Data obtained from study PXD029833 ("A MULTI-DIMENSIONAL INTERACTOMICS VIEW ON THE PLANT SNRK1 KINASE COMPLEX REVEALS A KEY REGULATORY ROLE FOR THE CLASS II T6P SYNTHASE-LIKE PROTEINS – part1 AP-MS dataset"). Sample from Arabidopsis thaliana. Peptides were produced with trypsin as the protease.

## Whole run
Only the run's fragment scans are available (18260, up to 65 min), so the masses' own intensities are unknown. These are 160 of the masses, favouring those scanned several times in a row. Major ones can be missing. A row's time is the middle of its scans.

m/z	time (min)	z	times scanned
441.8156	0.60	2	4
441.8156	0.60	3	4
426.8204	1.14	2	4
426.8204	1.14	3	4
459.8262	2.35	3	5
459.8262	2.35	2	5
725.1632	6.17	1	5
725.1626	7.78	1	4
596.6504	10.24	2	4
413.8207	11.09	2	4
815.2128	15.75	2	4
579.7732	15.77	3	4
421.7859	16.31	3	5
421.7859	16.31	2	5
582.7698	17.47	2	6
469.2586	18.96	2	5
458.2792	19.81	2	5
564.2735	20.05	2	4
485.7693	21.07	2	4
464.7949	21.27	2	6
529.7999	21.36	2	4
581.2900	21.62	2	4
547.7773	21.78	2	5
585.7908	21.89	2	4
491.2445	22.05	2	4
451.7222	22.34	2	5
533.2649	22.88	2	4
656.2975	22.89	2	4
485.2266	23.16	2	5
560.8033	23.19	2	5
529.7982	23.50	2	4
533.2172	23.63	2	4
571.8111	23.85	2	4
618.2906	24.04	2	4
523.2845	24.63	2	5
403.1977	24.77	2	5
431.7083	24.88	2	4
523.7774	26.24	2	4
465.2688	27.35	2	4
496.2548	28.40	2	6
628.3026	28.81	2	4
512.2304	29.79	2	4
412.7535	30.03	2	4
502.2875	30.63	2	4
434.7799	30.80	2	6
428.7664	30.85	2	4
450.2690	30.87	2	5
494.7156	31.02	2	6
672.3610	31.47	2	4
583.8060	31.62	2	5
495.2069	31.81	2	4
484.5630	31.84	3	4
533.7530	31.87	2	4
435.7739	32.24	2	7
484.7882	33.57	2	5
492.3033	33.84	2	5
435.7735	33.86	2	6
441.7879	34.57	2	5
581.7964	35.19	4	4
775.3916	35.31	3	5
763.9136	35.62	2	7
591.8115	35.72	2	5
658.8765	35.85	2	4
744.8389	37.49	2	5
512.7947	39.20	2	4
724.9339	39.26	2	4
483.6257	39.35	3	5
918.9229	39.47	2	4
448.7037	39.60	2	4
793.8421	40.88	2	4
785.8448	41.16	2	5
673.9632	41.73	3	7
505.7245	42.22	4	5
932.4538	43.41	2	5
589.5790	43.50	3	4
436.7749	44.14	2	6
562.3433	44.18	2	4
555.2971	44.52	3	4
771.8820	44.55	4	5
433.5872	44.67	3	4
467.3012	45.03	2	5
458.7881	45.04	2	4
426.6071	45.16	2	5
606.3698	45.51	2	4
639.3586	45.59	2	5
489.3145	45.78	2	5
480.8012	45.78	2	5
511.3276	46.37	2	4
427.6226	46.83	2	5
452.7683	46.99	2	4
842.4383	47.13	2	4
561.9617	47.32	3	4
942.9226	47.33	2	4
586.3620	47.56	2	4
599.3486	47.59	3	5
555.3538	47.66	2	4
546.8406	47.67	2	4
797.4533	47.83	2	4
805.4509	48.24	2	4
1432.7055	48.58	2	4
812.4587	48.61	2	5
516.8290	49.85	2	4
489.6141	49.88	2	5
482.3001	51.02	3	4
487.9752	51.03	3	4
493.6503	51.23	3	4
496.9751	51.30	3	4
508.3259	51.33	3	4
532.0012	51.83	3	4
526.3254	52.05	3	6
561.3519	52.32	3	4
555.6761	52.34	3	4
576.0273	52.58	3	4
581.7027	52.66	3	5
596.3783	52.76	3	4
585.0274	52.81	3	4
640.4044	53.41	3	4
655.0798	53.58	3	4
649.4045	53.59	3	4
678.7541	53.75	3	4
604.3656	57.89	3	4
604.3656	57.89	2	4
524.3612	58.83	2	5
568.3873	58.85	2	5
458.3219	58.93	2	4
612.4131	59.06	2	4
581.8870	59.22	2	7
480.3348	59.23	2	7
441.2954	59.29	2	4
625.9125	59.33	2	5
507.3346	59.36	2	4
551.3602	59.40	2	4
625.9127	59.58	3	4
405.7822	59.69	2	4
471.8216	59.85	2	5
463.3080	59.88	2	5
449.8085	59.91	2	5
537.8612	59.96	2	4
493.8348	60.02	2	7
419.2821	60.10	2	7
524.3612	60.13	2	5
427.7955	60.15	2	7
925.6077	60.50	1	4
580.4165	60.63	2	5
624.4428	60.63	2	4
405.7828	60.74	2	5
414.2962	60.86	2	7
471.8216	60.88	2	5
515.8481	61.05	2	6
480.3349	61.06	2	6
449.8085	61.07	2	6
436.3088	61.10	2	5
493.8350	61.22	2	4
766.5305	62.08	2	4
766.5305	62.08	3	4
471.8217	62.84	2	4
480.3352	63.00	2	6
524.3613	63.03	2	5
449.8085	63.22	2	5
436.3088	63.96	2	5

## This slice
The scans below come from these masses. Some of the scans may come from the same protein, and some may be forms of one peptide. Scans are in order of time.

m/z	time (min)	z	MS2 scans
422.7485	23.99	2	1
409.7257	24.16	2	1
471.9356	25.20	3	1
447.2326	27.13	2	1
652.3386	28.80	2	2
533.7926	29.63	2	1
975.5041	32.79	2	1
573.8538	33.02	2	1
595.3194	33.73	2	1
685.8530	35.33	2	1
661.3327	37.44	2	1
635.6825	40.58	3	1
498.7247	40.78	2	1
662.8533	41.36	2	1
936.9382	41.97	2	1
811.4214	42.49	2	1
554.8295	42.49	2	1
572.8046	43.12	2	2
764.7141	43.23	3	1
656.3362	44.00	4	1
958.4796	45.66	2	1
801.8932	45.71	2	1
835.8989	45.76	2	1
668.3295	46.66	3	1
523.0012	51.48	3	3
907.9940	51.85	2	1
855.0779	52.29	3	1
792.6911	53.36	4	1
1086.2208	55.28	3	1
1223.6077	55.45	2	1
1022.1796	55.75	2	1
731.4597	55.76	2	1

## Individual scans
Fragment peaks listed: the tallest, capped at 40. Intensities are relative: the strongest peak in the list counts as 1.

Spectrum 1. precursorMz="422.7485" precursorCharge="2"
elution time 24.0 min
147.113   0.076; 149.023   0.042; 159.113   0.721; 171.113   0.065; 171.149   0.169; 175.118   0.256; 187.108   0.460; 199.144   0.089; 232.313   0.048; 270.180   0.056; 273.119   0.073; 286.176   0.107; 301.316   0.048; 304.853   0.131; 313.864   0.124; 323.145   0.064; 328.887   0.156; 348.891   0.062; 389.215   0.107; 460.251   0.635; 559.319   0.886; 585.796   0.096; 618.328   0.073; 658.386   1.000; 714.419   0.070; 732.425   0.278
Annotated peaks: 658.386 y6+ | 559.319 y5+ | 159.113 a2+ | 460.251 y4+ | 187.108 b2+ | 175.118 y1+ | 171.149 internal-VV-CO | 286.176 b3+ | 389.215 y3+ | 199.144 internal-VV | 273.119 y2-NH3+ | 171.113 internal-VA | 270.180 internal-VVA
Assignment: SVVVAVDR, probability 98%
Source protein: Small ribosomal subunit protein uS17c (AN1_LOCUS4058, A0A654EH23)

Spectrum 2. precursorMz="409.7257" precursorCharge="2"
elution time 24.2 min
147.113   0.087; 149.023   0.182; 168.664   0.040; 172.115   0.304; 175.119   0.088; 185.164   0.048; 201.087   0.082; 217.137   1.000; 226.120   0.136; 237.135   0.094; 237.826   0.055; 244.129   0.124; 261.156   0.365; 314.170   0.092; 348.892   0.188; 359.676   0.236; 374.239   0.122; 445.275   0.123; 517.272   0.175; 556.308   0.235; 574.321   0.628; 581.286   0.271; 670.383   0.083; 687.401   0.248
Annotated peaks: 217.137 a2+ | 574.321 y5+ | 261.156 y2+ | 687.401 y6+ | 556.308 y5-H2O+ | 244.129 y2-NH3+ | 445.275 y4+ | 374.239 y3+ | 314.170 internal-IEA | 147.113 y1+ | 670.383 y6-NH3+ | 201.087 internal-EA
Assignment: MIEALNK, probability 99%
Source protein: RuvB-like helicase (AN1_LOCUS27104, A0A654GEZ2)

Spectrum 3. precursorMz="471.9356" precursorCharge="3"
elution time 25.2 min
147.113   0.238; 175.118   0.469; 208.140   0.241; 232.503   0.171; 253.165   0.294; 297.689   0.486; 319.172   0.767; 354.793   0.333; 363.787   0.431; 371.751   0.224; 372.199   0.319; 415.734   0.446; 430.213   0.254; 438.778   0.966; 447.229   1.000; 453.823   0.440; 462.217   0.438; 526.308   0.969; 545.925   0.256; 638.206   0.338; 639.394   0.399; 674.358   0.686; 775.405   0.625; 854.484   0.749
Annotated peaks: 447.229 y4+ | 526.308 b4+ | 319.172 y3+ | 854.484 b7+ | 674.358 y6+ | 775.405 y7+ | 175.118 y1+ | 639.394 b5+ | 253.165 b2-NH3+
Assignment: LRQQITNLQGSR, probability 99%
Source protein: Vacuolar protein sorting-associated protein 2 homolog 2 (VPS2.2, Q0WTY4)

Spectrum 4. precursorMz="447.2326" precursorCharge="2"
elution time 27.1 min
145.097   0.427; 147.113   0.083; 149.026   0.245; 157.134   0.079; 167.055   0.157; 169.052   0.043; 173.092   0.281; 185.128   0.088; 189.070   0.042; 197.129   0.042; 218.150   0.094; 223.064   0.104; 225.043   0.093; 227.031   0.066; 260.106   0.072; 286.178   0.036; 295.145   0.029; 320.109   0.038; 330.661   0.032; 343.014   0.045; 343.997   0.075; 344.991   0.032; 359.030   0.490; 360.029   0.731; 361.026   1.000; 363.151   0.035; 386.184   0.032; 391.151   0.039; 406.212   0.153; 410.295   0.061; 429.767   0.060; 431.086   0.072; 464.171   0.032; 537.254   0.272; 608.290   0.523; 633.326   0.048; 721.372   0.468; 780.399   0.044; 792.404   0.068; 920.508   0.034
Annotated peaks: 608.290 y6+ | 721.372 y7+ | 145.097 a2+ | 173.092 b2+ | 537.254 y5+ | 406.212 y4+ | 218.150 y2+ | 147.113 y1+ | 260.106 internal-AMG | 792.404 y8+ | 320.109 internal-MGM | 286.178 b3+
Assignment: TAIAMGMAK, probability 99%
Source protein: RuvB-like helicase (AN1_LOCUS27104, A0A654GEZ2)

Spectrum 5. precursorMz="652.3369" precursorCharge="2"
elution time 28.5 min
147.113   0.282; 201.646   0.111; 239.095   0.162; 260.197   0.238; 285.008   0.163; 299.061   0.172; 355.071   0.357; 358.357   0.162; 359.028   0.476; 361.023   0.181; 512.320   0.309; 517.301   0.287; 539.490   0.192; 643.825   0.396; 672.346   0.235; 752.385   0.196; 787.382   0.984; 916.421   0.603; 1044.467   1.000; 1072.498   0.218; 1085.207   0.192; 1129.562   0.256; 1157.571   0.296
Annotated peaks: 1044.467 b8+ | 787.382 b6+ | 916.421 b7+ | 643.825 p-NH3++ | 512.320 b4+ | 1157.571 b9+ | 517.301 y4+ | 147.113 y1+ | 1129.562 y9-H2O+ | 260.197 y2+ | 672.346 b5+
Assignment: REILC[+57.0215]DEQLK, probability 99%
Source protein: hypothetical protein (At2g35605, A0A178VYP2)

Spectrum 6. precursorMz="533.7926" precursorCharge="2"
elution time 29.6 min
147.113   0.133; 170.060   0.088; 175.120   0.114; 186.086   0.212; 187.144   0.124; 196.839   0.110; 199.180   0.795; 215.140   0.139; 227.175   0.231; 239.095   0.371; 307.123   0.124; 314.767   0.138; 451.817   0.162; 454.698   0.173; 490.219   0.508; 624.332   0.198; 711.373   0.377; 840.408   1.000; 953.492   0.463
Annotated peaks: 840.408 y7+ | 199.180 a2+ | 953.492 y8+ | 711.373 y6+ | 227.175 b2+ | 624.332 y5+ | 147.113 y1+
Assignment: ILESSNLYK, probability 99%
Source protein: Mediator-associated protein 3 (At5g42060, Q9FHX8)

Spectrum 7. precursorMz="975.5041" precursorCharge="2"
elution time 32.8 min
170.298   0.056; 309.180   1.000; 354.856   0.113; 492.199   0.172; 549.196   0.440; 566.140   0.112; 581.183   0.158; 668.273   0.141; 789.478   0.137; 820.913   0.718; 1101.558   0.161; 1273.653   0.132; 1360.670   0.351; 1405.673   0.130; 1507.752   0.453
Annotated peaks: 1507.752 y14+ | 1360.670 y13+ | 1101.558 y10+ | 1273.653 y12+
Assignment: KSQVFSTAADNQTQVGIR, probability 60%
Source protein: Heat shock 70 kDa protein 10, mitochondrial (HSP70-10, Q9LDZ0), if the peptide is right

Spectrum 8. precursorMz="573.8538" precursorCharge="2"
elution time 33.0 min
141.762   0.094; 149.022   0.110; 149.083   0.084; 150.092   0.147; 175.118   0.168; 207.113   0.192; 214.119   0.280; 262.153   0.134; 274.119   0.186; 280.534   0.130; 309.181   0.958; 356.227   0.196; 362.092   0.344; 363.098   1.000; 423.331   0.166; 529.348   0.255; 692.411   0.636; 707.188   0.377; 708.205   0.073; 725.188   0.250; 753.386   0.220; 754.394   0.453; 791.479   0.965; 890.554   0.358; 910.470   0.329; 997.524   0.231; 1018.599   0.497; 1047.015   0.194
Annotated peaks: 791.479 y7+ | 692.411 y6+ | 1018.599 y10+ | 890.554 y8+ | 529.348 y5+ | 356.227 b4+ | 175.118 y1+
Assignment: KGAVVYGVVVR, probability 99%
Source protein: Large ribosomal subunit protein uL14mz (HLP, Q93Z17)

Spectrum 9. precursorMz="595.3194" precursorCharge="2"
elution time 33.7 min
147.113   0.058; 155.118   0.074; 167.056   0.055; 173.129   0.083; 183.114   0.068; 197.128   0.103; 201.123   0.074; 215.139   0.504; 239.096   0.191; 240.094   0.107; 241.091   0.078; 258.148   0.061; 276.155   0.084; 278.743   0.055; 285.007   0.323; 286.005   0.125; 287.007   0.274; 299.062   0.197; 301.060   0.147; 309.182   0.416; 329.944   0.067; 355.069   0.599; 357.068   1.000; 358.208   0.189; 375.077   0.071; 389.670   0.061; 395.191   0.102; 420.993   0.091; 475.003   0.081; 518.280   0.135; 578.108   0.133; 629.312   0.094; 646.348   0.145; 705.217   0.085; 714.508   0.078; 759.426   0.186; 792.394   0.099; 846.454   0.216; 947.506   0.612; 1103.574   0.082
Annotated peaks: 947.506 y8+ | 215.139 a2+ | 846.454 y7+ | 759.426 y6+ | 646.348 y5+ | 518.280 y4+ | 629.312 y5-NH3+ | 276.155 y2+ | 258.148 y2-H2O+ | 147.113 y1+
Assignment: EITSLQLEEK, probability 99%
Source protein: Vacuolar protein sorting-associated protein 2 homolog 2 (VPS2.2, Q0WTY4)

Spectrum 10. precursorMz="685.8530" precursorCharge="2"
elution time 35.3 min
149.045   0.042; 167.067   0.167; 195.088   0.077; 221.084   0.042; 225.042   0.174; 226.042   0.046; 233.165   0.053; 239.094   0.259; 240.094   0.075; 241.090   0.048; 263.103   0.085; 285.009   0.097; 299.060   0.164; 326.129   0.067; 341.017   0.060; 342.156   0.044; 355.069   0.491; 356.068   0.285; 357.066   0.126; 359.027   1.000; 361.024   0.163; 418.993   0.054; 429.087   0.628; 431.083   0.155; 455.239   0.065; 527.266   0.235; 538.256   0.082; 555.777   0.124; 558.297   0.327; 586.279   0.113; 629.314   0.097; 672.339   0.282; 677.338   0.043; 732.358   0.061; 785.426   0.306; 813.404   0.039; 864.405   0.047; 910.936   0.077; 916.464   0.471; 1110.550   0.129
Annotated peaks: 916.464 y8+ | 558.297 y5+ | 785.426 y7+ | 672.339 y6+ | 527.266 y9++ | 1110.550 y10+ | 555.777 y10++ | 586.279 b5+ | 629.314 y11++ | 326.129 internal-GHM | 455.239 b4+ | 233.165 a2+ | 342.156 internal-FGH | 677.338 p-NH3++ | 813.404 b7+
Assignment: IFGHMLNPTGQR, probability 99%
Source protein: Small ribosomal subunit protein mS33 (C24_LOCUS24522, A0A5S9YBM0)

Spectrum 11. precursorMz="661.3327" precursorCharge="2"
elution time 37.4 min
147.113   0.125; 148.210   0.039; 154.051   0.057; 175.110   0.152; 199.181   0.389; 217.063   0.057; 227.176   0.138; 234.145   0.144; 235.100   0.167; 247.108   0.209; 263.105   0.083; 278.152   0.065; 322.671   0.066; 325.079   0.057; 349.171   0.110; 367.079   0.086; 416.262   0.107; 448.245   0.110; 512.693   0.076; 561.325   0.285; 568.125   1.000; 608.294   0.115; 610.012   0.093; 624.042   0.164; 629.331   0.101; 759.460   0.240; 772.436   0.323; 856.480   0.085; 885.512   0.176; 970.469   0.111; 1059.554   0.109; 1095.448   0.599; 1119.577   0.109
Annotated peaks: 561.325 y5+ | 759.460 y7+ | 234.145 y2+ | 147.113 y1+ | 349.171 y3+ | 448.245 y4+ | 1059.554 y10+ | 263.105 b2+
Assignment: FDDNAVVLVDSK, probability 99%
Source protein: Large ribosomal subunit protein uL14mz (HLP, Q93Z17)

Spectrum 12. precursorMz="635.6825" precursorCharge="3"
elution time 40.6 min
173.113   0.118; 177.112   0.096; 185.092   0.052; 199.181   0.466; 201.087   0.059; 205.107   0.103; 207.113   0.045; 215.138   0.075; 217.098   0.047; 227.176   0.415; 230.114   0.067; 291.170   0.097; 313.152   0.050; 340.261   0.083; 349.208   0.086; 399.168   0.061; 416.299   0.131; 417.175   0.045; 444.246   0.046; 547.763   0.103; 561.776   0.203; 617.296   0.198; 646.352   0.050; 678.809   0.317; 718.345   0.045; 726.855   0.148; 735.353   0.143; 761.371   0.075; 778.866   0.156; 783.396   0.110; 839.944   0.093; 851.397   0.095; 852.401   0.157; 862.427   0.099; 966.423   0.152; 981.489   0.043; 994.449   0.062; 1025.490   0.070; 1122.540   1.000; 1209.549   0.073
Annotated peaks: 1122.540 y9+ | 199.181 a2+ | 227.176 b2+ | 561.776 y9++ | 617.296 y10-NH3++ | 726.855 y12++ | 416.299 y3+ | 783.396 y13++ | 862.427 y7+ | 839.944 y14++ | 340.261 b3+ | 215.138 internal-IT | 1025.490 y8+ | 230.114 internal-TQ | 646.352 y5+ | 444.246 internal-ITTQ | 718.345 y12-NH3++
Assignment: LLIITTQPYTDDDIRK, probability 99%
Source protein: RuvB-like helicase (AN1_LOCUS27104, A0A654GEZ2)

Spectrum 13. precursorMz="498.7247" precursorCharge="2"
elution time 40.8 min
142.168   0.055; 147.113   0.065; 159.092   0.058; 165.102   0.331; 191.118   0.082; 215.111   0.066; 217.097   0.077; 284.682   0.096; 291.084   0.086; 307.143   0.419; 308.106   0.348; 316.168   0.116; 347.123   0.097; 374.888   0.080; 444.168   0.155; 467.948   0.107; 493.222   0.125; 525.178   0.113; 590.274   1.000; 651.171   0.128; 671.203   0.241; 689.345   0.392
Annotated peaks: 590.274 y4+ | 307.143 y2+ | 689.345 y5+ | 308.106 b2+ | 444.168 internal-PWC[+57.0215] | 493.222 y3+ | 147.113 y1+ | 159.092 Imm-W
Assignment: FC[+57.0215]VPWC[+57.0215]K, probability 99%
Source protein: Protein disulfide-isomerase 5-1 (PDIL5-1, Q8GYD1)

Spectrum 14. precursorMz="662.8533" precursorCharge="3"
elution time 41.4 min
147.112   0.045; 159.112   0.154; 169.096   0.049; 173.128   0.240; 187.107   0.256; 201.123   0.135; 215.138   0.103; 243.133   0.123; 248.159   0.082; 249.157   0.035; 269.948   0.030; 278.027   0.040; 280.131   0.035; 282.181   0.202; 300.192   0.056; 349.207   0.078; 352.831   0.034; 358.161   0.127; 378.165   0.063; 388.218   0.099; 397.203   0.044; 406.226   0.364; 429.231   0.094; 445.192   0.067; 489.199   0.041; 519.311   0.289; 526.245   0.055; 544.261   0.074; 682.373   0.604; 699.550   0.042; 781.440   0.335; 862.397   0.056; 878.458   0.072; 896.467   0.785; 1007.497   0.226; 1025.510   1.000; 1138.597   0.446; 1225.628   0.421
Annotated peaks: nothing assigned
Assignment: unidentified
Some peaks fit a peptide that may have been co-isolated: VSLEDVYLGTTK/2 at m/z 662.85, with 147.112 y1+ | 187.107 b2+ | 248.159 y2+ | 300.192 b3+ | 349.207 y3+ | 429.231 b4+ | 519.311 y5+ | 544.261 b5+ | 682.373 y6+ | 781.440 y7+ | 896.467 y8+ | 1025.510 y9+ | 1138.597 y10+ | 1225.628 y11+

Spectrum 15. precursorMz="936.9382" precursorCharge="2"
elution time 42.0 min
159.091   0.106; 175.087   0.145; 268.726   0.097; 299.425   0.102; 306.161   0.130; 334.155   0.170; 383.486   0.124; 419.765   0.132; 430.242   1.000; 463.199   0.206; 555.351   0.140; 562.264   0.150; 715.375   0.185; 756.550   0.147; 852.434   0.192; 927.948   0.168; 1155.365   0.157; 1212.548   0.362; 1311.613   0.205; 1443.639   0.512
Annotated peaks: 430.242 y4+ | 1443.639 b12+ | 1212.548 y11+ | 463.199 b3+ | 1311.613 y12+ | 852.434 y8+ | 715.375 y7+ | 334.155 b2+ | 562.264 b4+ | 306.161 a2+ | 159.091 Imm-W
Assignment: FWEVVC[+57.0215]AEHGIDPTGR, probability 90%
Source protein: Tubulin beta-3 chain (TUBB3, Q9ASR0)

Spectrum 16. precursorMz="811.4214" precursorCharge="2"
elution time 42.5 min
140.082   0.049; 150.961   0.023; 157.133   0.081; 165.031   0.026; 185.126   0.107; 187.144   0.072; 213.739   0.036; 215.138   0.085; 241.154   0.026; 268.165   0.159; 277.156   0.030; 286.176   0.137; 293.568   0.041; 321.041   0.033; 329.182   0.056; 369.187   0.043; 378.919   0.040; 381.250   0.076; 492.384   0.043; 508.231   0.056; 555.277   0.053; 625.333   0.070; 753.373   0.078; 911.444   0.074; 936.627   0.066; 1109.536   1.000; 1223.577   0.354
Annotated peaks: 1109.536 y10+ | 1223.577 y11+ | 268.165 b3-H2O+ | 286.176 b3+ | 185.126 b2+ | 215.138 internal-IT | 157.133 a2+ | 753.373 y6+ | 381.250 b4-H2O+ | 911.444 y8+ | 187.144 internal-IT-CO | 329.182 internal-TLN | 555.277 y10++
Assignment: AITLNPTSAIMYGNR, probability 90%
Source protein: FAM10 family protein At4g22670 (At4g22670, Q93YR3)

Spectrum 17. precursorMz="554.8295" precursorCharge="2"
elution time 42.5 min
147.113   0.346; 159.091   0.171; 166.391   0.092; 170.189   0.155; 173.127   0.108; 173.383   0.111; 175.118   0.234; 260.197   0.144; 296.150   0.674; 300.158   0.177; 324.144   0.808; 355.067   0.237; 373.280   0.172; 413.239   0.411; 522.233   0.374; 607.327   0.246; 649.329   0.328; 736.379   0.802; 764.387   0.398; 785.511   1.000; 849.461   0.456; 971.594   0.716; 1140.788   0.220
Annotated peaks: 785.511 y7+ | 324.144 b2+ | 736.379 b6+ | 971.594 y8+ | 296.150 a2+ | 849.461 b7+ | 413.239 internal-IVAE | 147.113 y1+ | 300.158 internal-VAE | 373.280 y3+ | 159.091 Imm-W | 260.197 y2+
Assignment: HWIVAEIIK, probability 99%
Source protein: Small ribosomal subunit protein uS17c (AN1_LOCUS4058, A0A654EH23)

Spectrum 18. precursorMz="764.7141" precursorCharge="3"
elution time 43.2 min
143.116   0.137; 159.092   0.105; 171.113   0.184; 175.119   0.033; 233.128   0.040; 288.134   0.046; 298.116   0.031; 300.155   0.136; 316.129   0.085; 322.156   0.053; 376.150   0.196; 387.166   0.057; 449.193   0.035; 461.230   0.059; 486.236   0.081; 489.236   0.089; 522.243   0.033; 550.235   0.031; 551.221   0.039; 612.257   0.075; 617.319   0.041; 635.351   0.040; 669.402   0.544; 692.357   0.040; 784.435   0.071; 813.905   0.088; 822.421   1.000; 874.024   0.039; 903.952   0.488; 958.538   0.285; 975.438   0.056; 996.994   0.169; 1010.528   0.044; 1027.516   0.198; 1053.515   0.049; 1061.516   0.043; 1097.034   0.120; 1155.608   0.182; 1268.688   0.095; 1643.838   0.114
Annotated peaks: 822.421 y14++ | 669.402 y6+ | 903.952 y15++ | 1027.516 y9+ | 376.150 internal-PYD | 171.113 b2+ | 1155.608 y10+ | 996.994 y16++ | 143.116 a2+ | 300.155 b3+ | 1097.034 y18++ | 1643.838 y14+ | 159.092 Imm-W | 1268.688 y11+ | 489.236 internal-PYDI | 813.905 y14-NH3++ | 316.129 internal-EW | 486.236 b4+ | 784.435 y7+ | 387.166 internal-AEW | 288.134 internal-EW-CO | 1061.516 y17++ | 692.357 y12++ | 175.119 y1+ | 298.116 internal-EW-H2O
Assignment: VAEWYPYDIKNEDPNVLAR, probability 99%
Source protein: Small ribosomal subunit protein mS33 (C24_LOCUS24522, A0A5S9YBM0)

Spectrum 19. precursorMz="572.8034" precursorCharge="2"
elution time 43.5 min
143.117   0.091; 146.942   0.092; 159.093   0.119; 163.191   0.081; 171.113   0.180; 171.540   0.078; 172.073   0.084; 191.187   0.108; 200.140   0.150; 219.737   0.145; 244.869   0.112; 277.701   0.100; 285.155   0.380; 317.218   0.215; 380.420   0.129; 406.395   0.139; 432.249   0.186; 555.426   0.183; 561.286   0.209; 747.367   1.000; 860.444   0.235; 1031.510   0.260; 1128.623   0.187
Annotated peaks: 747.367 y6+ | 285.155 b3+ | 1031.510 y9+ | 860.444 y7+ | 317.218 y3+ | 561.286 y5+ | 432.249 y4+ | 171.113 b2+ | 159.093 Imm-W | 143.117 a2+ | 172.073 internal-GN
Assignment: LGNLWEDLGK, probability 99%
Source protein: Protein disulfide-isomerase 5-1 (PDIL5-1, Q8GYD1)

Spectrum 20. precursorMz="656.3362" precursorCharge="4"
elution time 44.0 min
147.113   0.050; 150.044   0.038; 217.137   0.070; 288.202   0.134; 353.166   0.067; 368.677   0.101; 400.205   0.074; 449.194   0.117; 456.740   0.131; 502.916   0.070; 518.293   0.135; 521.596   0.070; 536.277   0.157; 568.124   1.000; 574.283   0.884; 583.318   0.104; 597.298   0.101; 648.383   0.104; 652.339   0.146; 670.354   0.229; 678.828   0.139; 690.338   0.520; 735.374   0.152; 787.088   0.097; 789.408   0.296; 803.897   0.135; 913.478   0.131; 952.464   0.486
Annotated peaks: 574.283 b15+++ | 690.338 y6+ | 789.408 y7+ | 670.354 b6+ | 735.374 b13++ | 652.339 b6-H2O+ | 678.828 b12++ | 803.897 b14++ | 518.293 y4+ | 288.202 y2+ | 583.318 b5+ | 597.298 b11++
Assignment: RSLPESLSDAHYLHNLVGDTEIR, probability 99%
Source protein: Probable mediator of RNA polymerase II transcription subunit 19b (MED19B, Q6NQD9)

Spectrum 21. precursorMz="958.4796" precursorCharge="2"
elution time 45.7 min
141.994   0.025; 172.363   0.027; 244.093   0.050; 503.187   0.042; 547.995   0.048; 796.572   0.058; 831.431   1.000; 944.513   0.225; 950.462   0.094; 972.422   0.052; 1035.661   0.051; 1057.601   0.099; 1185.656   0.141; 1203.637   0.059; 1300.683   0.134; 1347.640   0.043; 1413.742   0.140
Annotated peaks: 831.431 y8+ | 944.513 y9+ | 1185.656 y11+ | 1300.683 y12+ | 1057.601 y10+ | 244.093 b3+ | 503.187 b5+
Assignment: GEGMQLDQLIPNASLSSR, probability 90%
Source protein: Probable mediator of RNA polymerase II transcription subunit 19b (MED19B, Q6NQD9)

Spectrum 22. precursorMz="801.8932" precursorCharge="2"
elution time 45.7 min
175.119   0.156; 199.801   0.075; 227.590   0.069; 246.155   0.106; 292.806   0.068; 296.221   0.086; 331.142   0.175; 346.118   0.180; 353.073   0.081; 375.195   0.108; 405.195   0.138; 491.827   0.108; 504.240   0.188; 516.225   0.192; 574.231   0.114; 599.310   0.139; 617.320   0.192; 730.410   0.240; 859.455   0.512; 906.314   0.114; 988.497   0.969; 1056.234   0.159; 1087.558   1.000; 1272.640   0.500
Annotated peaks: 1087.558 y9+ | 988.497 y8+ | 859.455 y7+ | 1272.640 y11+ | 730.410 y6+ | 516.225 b5+ | 617.320 y5+ | 504.240 y4+ | 346.118 internal-C[+57.0215]GQ | 331.142 b3+ | 175.119 y1+ | 599.310 y5-H2O+ | 375.195 y3+ | 246.155 y2+
Assignment: LGC[+57.0215]GQVEELIEEAR, probability 99%
Source protein: Probable NADH dehydrogenase [ubiquinone] 1 alpha subcomplex subunit 5, mitochondrial (At5g52840, Q9FLX7)

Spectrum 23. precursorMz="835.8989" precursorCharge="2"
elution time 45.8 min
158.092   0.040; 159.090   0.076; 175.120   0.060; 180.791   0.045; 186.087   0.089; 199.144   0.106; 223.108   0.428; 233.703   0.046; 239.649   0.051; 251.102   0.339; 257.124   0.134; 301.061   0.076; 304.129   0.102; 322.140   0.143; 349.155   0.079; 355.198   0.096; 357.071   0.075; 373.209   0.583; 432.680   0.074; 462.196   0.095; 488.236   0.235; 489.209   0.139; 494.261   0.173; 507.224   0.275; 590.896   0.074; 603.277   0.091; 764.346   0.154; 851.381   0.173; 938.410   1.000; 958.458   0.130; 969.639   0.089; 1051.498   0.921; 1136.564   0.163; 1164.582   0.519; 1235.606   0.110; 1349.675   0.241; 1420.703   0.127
Annotated peaks: 938.410 y8+ | 1051.498 y9+ | 373.209 y3+ | 1164.582 y10+ | 223.108 a2+ | 251.102 b2+ | 507.224 b5+ | 1349.675 y12+ | 488.236 y4+ | 851.381 y7+ | 764.346 y6+ | 322.140 b3+ | 489.209 b5-H2O+ | 257.124 internal-ANA | 1420.703 y13+ | 1235.606 y11+ | 304.129 b3-H2O+ | 355.198 y3-H2O+ | 603.277 b6-NH3+ | 186.087 internal-AN | 158.092 internal-AN-CO
Assignment: SYANALISSFEDPEK, probability 99%
Source protein: Membrane-associated protein VIPP1, chloroplastic (VIPP1, O80796)

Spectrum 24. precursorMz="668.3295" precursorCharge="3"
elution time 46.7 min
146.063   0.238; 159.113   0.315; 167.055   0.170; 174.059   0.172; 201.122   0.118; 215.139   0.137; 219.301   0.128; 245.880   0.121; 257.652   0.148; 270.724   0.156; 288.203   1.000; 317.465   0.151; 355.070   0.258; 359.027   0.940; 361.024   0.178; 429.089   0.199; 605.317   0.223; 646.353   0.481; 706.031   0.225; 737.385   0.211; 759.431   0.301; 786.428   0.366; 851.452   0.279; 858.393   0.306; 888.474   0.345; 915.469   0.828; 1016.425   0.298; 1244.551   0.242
Annotated peaks: 288.203 y2+ | 915.469 y15++ | 646.353 y5+ | 786.428 y13++ | 888.474 y7+ | 858.393 b14++ | 759.431 y6+ | 1016.425 b8+ | 1244.551 b10+ | 146.063 a1+ | 174.059 b1+ | 257.652 y4-NH3++
Assignment: [+42.0106]-MEEVAREEVEIDKDLR, probability 90%
Source protein: Mediator-associated protein 3 (At5g42060, Q9FHX8)

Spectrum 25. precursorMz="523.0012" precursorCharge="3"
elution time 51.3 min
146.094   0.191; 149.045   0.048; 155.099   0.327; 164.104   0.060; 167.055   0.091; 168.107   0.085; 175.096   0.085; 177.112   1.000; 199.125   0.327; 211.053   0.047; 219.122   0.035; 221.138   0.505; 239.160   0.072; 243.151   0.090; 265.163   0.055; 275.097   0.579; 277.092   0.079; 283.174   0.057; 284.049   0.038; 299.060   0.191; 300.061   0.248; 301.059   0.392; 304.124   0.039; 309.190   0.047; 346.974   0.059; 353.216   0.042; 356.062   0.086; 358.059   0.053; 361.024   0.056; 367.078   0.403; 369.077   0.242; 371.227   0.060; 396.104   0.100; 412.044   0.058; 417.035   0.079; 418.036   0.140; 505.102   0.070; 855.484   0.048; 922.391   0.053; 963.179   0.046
Annotated peaks: nothing assigned
Assignment: unidentified

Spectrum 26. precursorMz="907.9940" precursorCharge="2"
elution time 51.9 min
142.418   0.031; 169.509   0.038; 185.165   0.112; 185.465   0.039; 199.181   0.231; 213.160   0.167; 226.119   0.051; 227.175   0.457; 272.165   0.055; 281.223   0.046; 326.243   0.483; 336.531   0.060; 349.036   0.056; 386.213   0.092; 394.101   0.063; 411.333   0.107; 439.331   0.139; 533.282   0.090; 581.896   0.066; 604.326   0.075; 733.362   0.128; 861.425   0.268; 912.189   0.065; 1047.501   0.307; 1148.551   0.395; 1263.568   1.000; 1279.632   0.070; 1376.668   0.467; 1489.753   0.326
Annotated peaks: 1263.568 y11+ | 326.243 b3+ | 1376.668 y12+ | 227.175 b2+ | 1148.551 y10+ | 1489.753 y13+ | 1047.501 y9+ | 861.425 y8+ | 199.181 a2+ | 213.160 internal-LV | 439.331 b4+ | 733.362 y7+ | 185.165 internal-LV-CO | 411.333 a4+ | 386.213 y4+ | 533.282 y5+ | 604.326 y6+
Assignment: ILVLIDTWQEAFGGPR, probability 99%
Source protein: TOM1-like protein 9 (TOL9, Q8L860)

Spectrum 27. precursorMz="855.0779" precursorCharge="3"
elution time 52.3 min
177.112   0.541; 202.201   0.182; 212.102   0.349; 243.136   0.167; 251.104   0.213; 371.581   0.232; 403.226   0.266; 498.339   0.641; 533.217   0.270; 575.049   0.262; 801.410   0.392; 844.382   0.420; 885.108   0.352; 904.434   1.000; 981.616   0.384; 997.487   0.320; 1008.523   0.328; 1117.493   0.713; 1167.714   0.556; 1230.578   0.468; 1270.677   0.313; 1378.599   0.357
Annotated peaks: 904.434 y15++ | 1117.493 y9+ | 1230.578 y10+ | 844.382 y7+ | 212.102 b2+ | 997.487 y17++
Assignment: NPTWASVPYGIFLC[+57.0215]IDC[+57.0215]SAVHR, probability 90%
Source protein: Probable ADP-ribosylation factor GTPase-activating protein AGD9 (AGD9, Q9FIQ0)

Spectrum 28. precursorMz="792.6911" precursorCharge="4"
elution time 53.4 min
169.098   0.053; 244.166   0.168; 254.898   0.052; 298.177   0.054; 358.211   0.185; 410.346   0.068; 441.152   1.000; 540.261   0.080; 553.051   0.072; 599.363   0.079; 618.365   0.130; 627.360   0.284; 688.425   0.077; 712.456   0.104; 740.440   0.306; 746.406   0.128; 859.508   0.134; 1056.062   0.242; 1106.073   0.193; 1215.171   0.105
Annotated peaks: 740.440 b7+ | 627.360 b6+ | 1056.062 b19++ | 358.211 y3+ | 244.166 y2+ | 859.508 y7+ | 618.365 y5+ | 599.363 a6+ | 298.177 internal-SIP | 169.098 internal-PA
Assignment: RIGVNSIPAIEEVNIFKDDVVIQFINPK, probability 90%
Source protein: Basic transcription factor 3 (BTF3, Q9SMW7)

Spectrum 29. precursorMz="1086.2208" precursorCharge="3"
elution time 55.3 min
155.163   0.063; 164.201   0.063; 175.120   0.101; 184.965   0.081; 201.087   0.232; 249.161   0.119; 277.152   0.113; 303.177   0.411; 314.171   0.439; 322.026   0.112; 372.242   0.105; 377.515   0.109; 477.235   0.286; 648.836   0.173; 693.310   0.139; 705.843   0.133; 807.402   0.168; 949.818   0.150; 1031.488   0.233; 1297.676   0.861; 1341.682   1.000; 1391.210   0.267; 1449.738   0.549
Annotated peaks: 1297.676 y23++ | 1449.738 y12+ | 314.171 b3+ | 303.177 y2+ | 477.235 b4+ | 1031.488 y8+ | 201.087 b2+ | 807.402 y6+ | 175.120 y1+
Assignment: AELYVSFGGLLMLLQGDPAHISHFELDQR, probability 90%
Source protein: DNA-directed RNA polymerases II, IV and V subunit 8B (NRPB8B, Q9M1A8)

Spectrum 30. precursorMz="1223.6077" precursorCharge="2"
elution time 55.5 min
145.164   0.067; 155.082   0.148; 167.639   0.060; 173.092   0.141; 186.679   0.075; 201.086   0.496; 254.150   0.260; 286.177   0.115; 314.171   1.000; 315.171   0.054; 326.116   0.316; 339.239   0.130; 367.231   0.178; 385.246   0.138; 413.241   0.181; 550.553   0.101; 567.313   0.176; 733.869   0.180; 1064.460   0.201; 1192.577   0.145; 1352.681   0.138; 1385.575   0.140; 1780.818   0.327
Annotated peaks: 314.171 b3+ | 201.086 b2+ | 1780.818 y14+ | 326.116 y2+ | 254.150 internal-VPG | 1064.460 y8+ | 413.241 b4+ | 367.231 internal-IVPG | 567.313 b6+ | 155.082 internal-PG | 173.092 a2+ | 385.246 a4+ | 286.177 a3+
Assignment: AEIVPGVLFIDEVHMLDIEC[+57.0215]F, probability 90%
Source protein: RuvB-like helicase (AN1_LOCUS27104, A0A654GEZ2)

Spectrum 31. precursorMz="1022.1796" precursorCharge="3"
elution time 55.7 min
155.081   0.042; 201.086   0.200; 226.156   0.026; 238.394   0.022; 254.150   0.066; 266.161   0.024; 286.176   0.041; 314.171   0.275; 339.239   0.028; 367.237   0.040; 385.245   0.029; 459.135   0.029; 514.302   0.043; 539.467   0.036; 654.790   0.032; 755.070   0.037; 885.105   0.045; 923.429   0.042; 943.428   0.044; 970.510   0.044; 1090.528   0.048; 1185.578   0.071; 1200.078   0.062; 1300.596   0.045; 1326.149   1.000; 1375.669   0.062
Annotated peaks: 1326.149 y22++ | 314.171 b3+ | 201.086 b2+ | 1185.578 y9+ | 254.150 internal-VPG | 1375.669 y23++ | 1300.596 y10+ | 943.428 y7+ | 514.302 internal-PGVLF | 155.081 internal-PG | 286.176 a3+
Assignment: AEIVPGVLFIDEVHMLDIEC[+57.0215]FSFLNR selected as M+1, probability 60%
Source protein: RuvB-like helicase (AN1_LOCUS27104, A0A654GEZ2), if the peptide is right

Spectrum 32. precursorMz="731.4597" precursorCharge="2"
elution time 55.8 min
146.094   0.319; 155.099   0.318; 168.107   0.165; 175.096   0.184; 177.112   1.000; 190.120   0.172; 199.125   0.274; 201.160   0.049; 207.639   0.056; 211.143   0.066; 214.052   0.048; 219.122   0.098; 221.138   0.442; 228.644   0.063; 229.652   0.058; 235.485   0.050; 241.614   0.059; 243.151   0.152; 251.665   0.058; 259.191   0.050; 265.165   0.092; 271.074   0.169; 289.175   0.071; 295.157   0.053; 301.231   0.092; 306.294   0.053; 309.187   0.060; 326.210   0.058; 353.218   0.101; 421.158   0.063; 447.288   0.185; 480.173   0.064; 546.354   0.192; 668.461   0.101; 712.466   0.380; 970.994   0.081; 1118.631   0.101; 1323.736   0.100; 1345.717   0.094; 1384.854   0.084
Annotated peaks: nothing assigned
Assignment: none found

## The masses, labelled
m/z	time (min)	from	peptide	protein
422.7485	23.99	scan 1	SVVVAVDR	Small ribosomal subunit protein uS17c (A0A654EH23)
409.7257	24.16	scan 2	MIEALNK	RuvB-like helicase (A0A654GEZ2)
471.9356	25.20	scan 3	LRQQITNLQGSR	VPS2.2
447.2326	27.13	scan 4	TAIAMGMAK	RuvB-like helicase (A0A654GEZ2)
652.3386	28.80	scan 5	REILC[+57.0215]DEQLK	hypothetical protein (A0A178VYP2)
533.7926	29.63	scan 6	ILESSNLYK	At5g42060
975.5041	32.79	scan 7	KSQVFSTAADNQTQVGIR (uncertain)	HSP70-10, if the peptide is right
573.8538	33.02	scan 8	KGAVVYGVVVR	HLP
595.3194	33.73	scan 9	EITSLQLEEK	VPS2.2
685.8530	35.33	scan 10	IFGHMLNPTGQR	Small ribosomal subunit protein mS33 (A0A5S9YBM0)
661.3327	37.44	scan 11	FDDNAVVLVDSK	HLP
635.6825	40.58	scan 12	LLIITTQPYTDDDIRK	RuvB-like helicase (A0A654GEZ2)
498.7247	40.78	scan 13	FC[+57.0215]VPWC[+57.0215]K	PDIL5-1
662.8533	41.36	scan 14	unassigned	-
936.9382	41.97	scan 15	FWEVVC[+57.0215]AEHGIDPTGR	TUBB3
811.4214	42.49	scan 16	AITLNPTSAIMYGNR	At4g22670
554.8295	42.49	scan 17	HWIVAEIIK	Small ribosomal subunit protein uS17c (A0A654EH23)
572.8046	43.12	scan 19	LGNLWEDLGK	PDIL5-1
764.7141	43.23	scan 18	VAEWYPYDIKNEDPNVLAR	Small ribosomal subunit protein mS33 (A0A5S9YBM0)
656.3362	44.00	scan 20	RSLPESLSDAHYLHNLVGDTEIR	MED19B
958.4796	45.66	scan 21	GEGMQLDQLIPNASLSSR	MED19B
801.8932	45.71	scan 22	LGC[+57.0215]GQVEELIEEAR	At5g52840
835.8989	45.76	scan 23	SYANALISSFEDPEK	VIPP1
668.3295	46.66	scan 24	[+42.0106]-MEEVAREEVEIDKDLR	At5g42060
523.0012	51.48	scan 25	likely an ethoxylated polymer, one of a series 44.026 Da apart in neutral mass	-
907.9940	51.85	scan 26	ILVLIDTWQEAFGGPR	TOL9
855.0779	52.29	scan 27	NPTWASVPYGIFLC[+57.0215]IDC[+57.0215]SAVHR	AGD9
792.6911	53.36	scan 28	RIGVNSIPAIEEVNIFKDDVVIQFINPK	BTF3
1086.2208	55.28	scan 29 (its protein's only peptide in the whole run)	AELYVSFGGLLMLLQGDPAHISHFELDQR	NRPB8B (rests on one peptide)
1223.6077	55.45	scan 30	AEIVPGVLFIDEVHMLDIEC[+57.0215]F	RuvB-like helicase (A0A654GEZ2)
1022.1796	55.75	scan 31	AEIVPGVLFIDEVHMLDIEC[+57.0215]FSFLNR selected as M+1 (uncertain)	RuvB-like helicase (A0A654GEZ2), if the peptide is right
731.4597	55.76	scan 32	unassigned	-

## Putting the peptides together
- Scans 1 and 17: 2 peptides of Small ribosomal subunit protein uS17c (AN1_LOCUS4058, A0A654EH23). These scans cover residues 16-23 and 68-76 of its 119 residues.
- Scans 2, 4, 12 and 30: 4 peptides of RuvB-like helicase (AN1_LOCUS27104, A0A654GEZ2). These scans cover residues 80-88, 175-181, 286-306 and 351-366 of its 469 residues. Scan 31 may belong here too.
- Scans 3 and 9: 2 peptides of Vacuolar protein sorting-associated protein 2 homolog 2 (VPS2.2, Q0WTY4). These scans cover residues 31-40 and 68-79 of its 222 residues.
- Scans 6 and 24: 2 peptides of Mediator-associated protein 3 (At5g42060, Q9FHX8). These scans cover residues 1-16 and 26-34 of its 92 residues.
- Scans 8 and 11: 2 peptides of Large ribosomal subunit protein uL14mz (HLP, Q93Z17). These scans cover residues 98-108 and 123-134 of its 173 residues.
- Scans 10 and 18: 2 peptides of Small ribosomal subunit protein mS33 (C24_LOCUS24522, A0A5S9YBM0). These scans cover residues 85-96 and 111-129 of its 162 residues.
- Scans 13 and 19: 2 peptides of Protein disulfide-isomerase 5-1 (PDIL5-1, Q8GYD1). These scans cover residues 50-56 and 61-70 of its 146 residues.
- Scans 20 and 21: 2 peptides of Probable mediator of RNA polymerase II transcription subunit 19b (MED19B, Q6NQD9). These scans cover residues 36-58 and 60-77 of its 207 residues.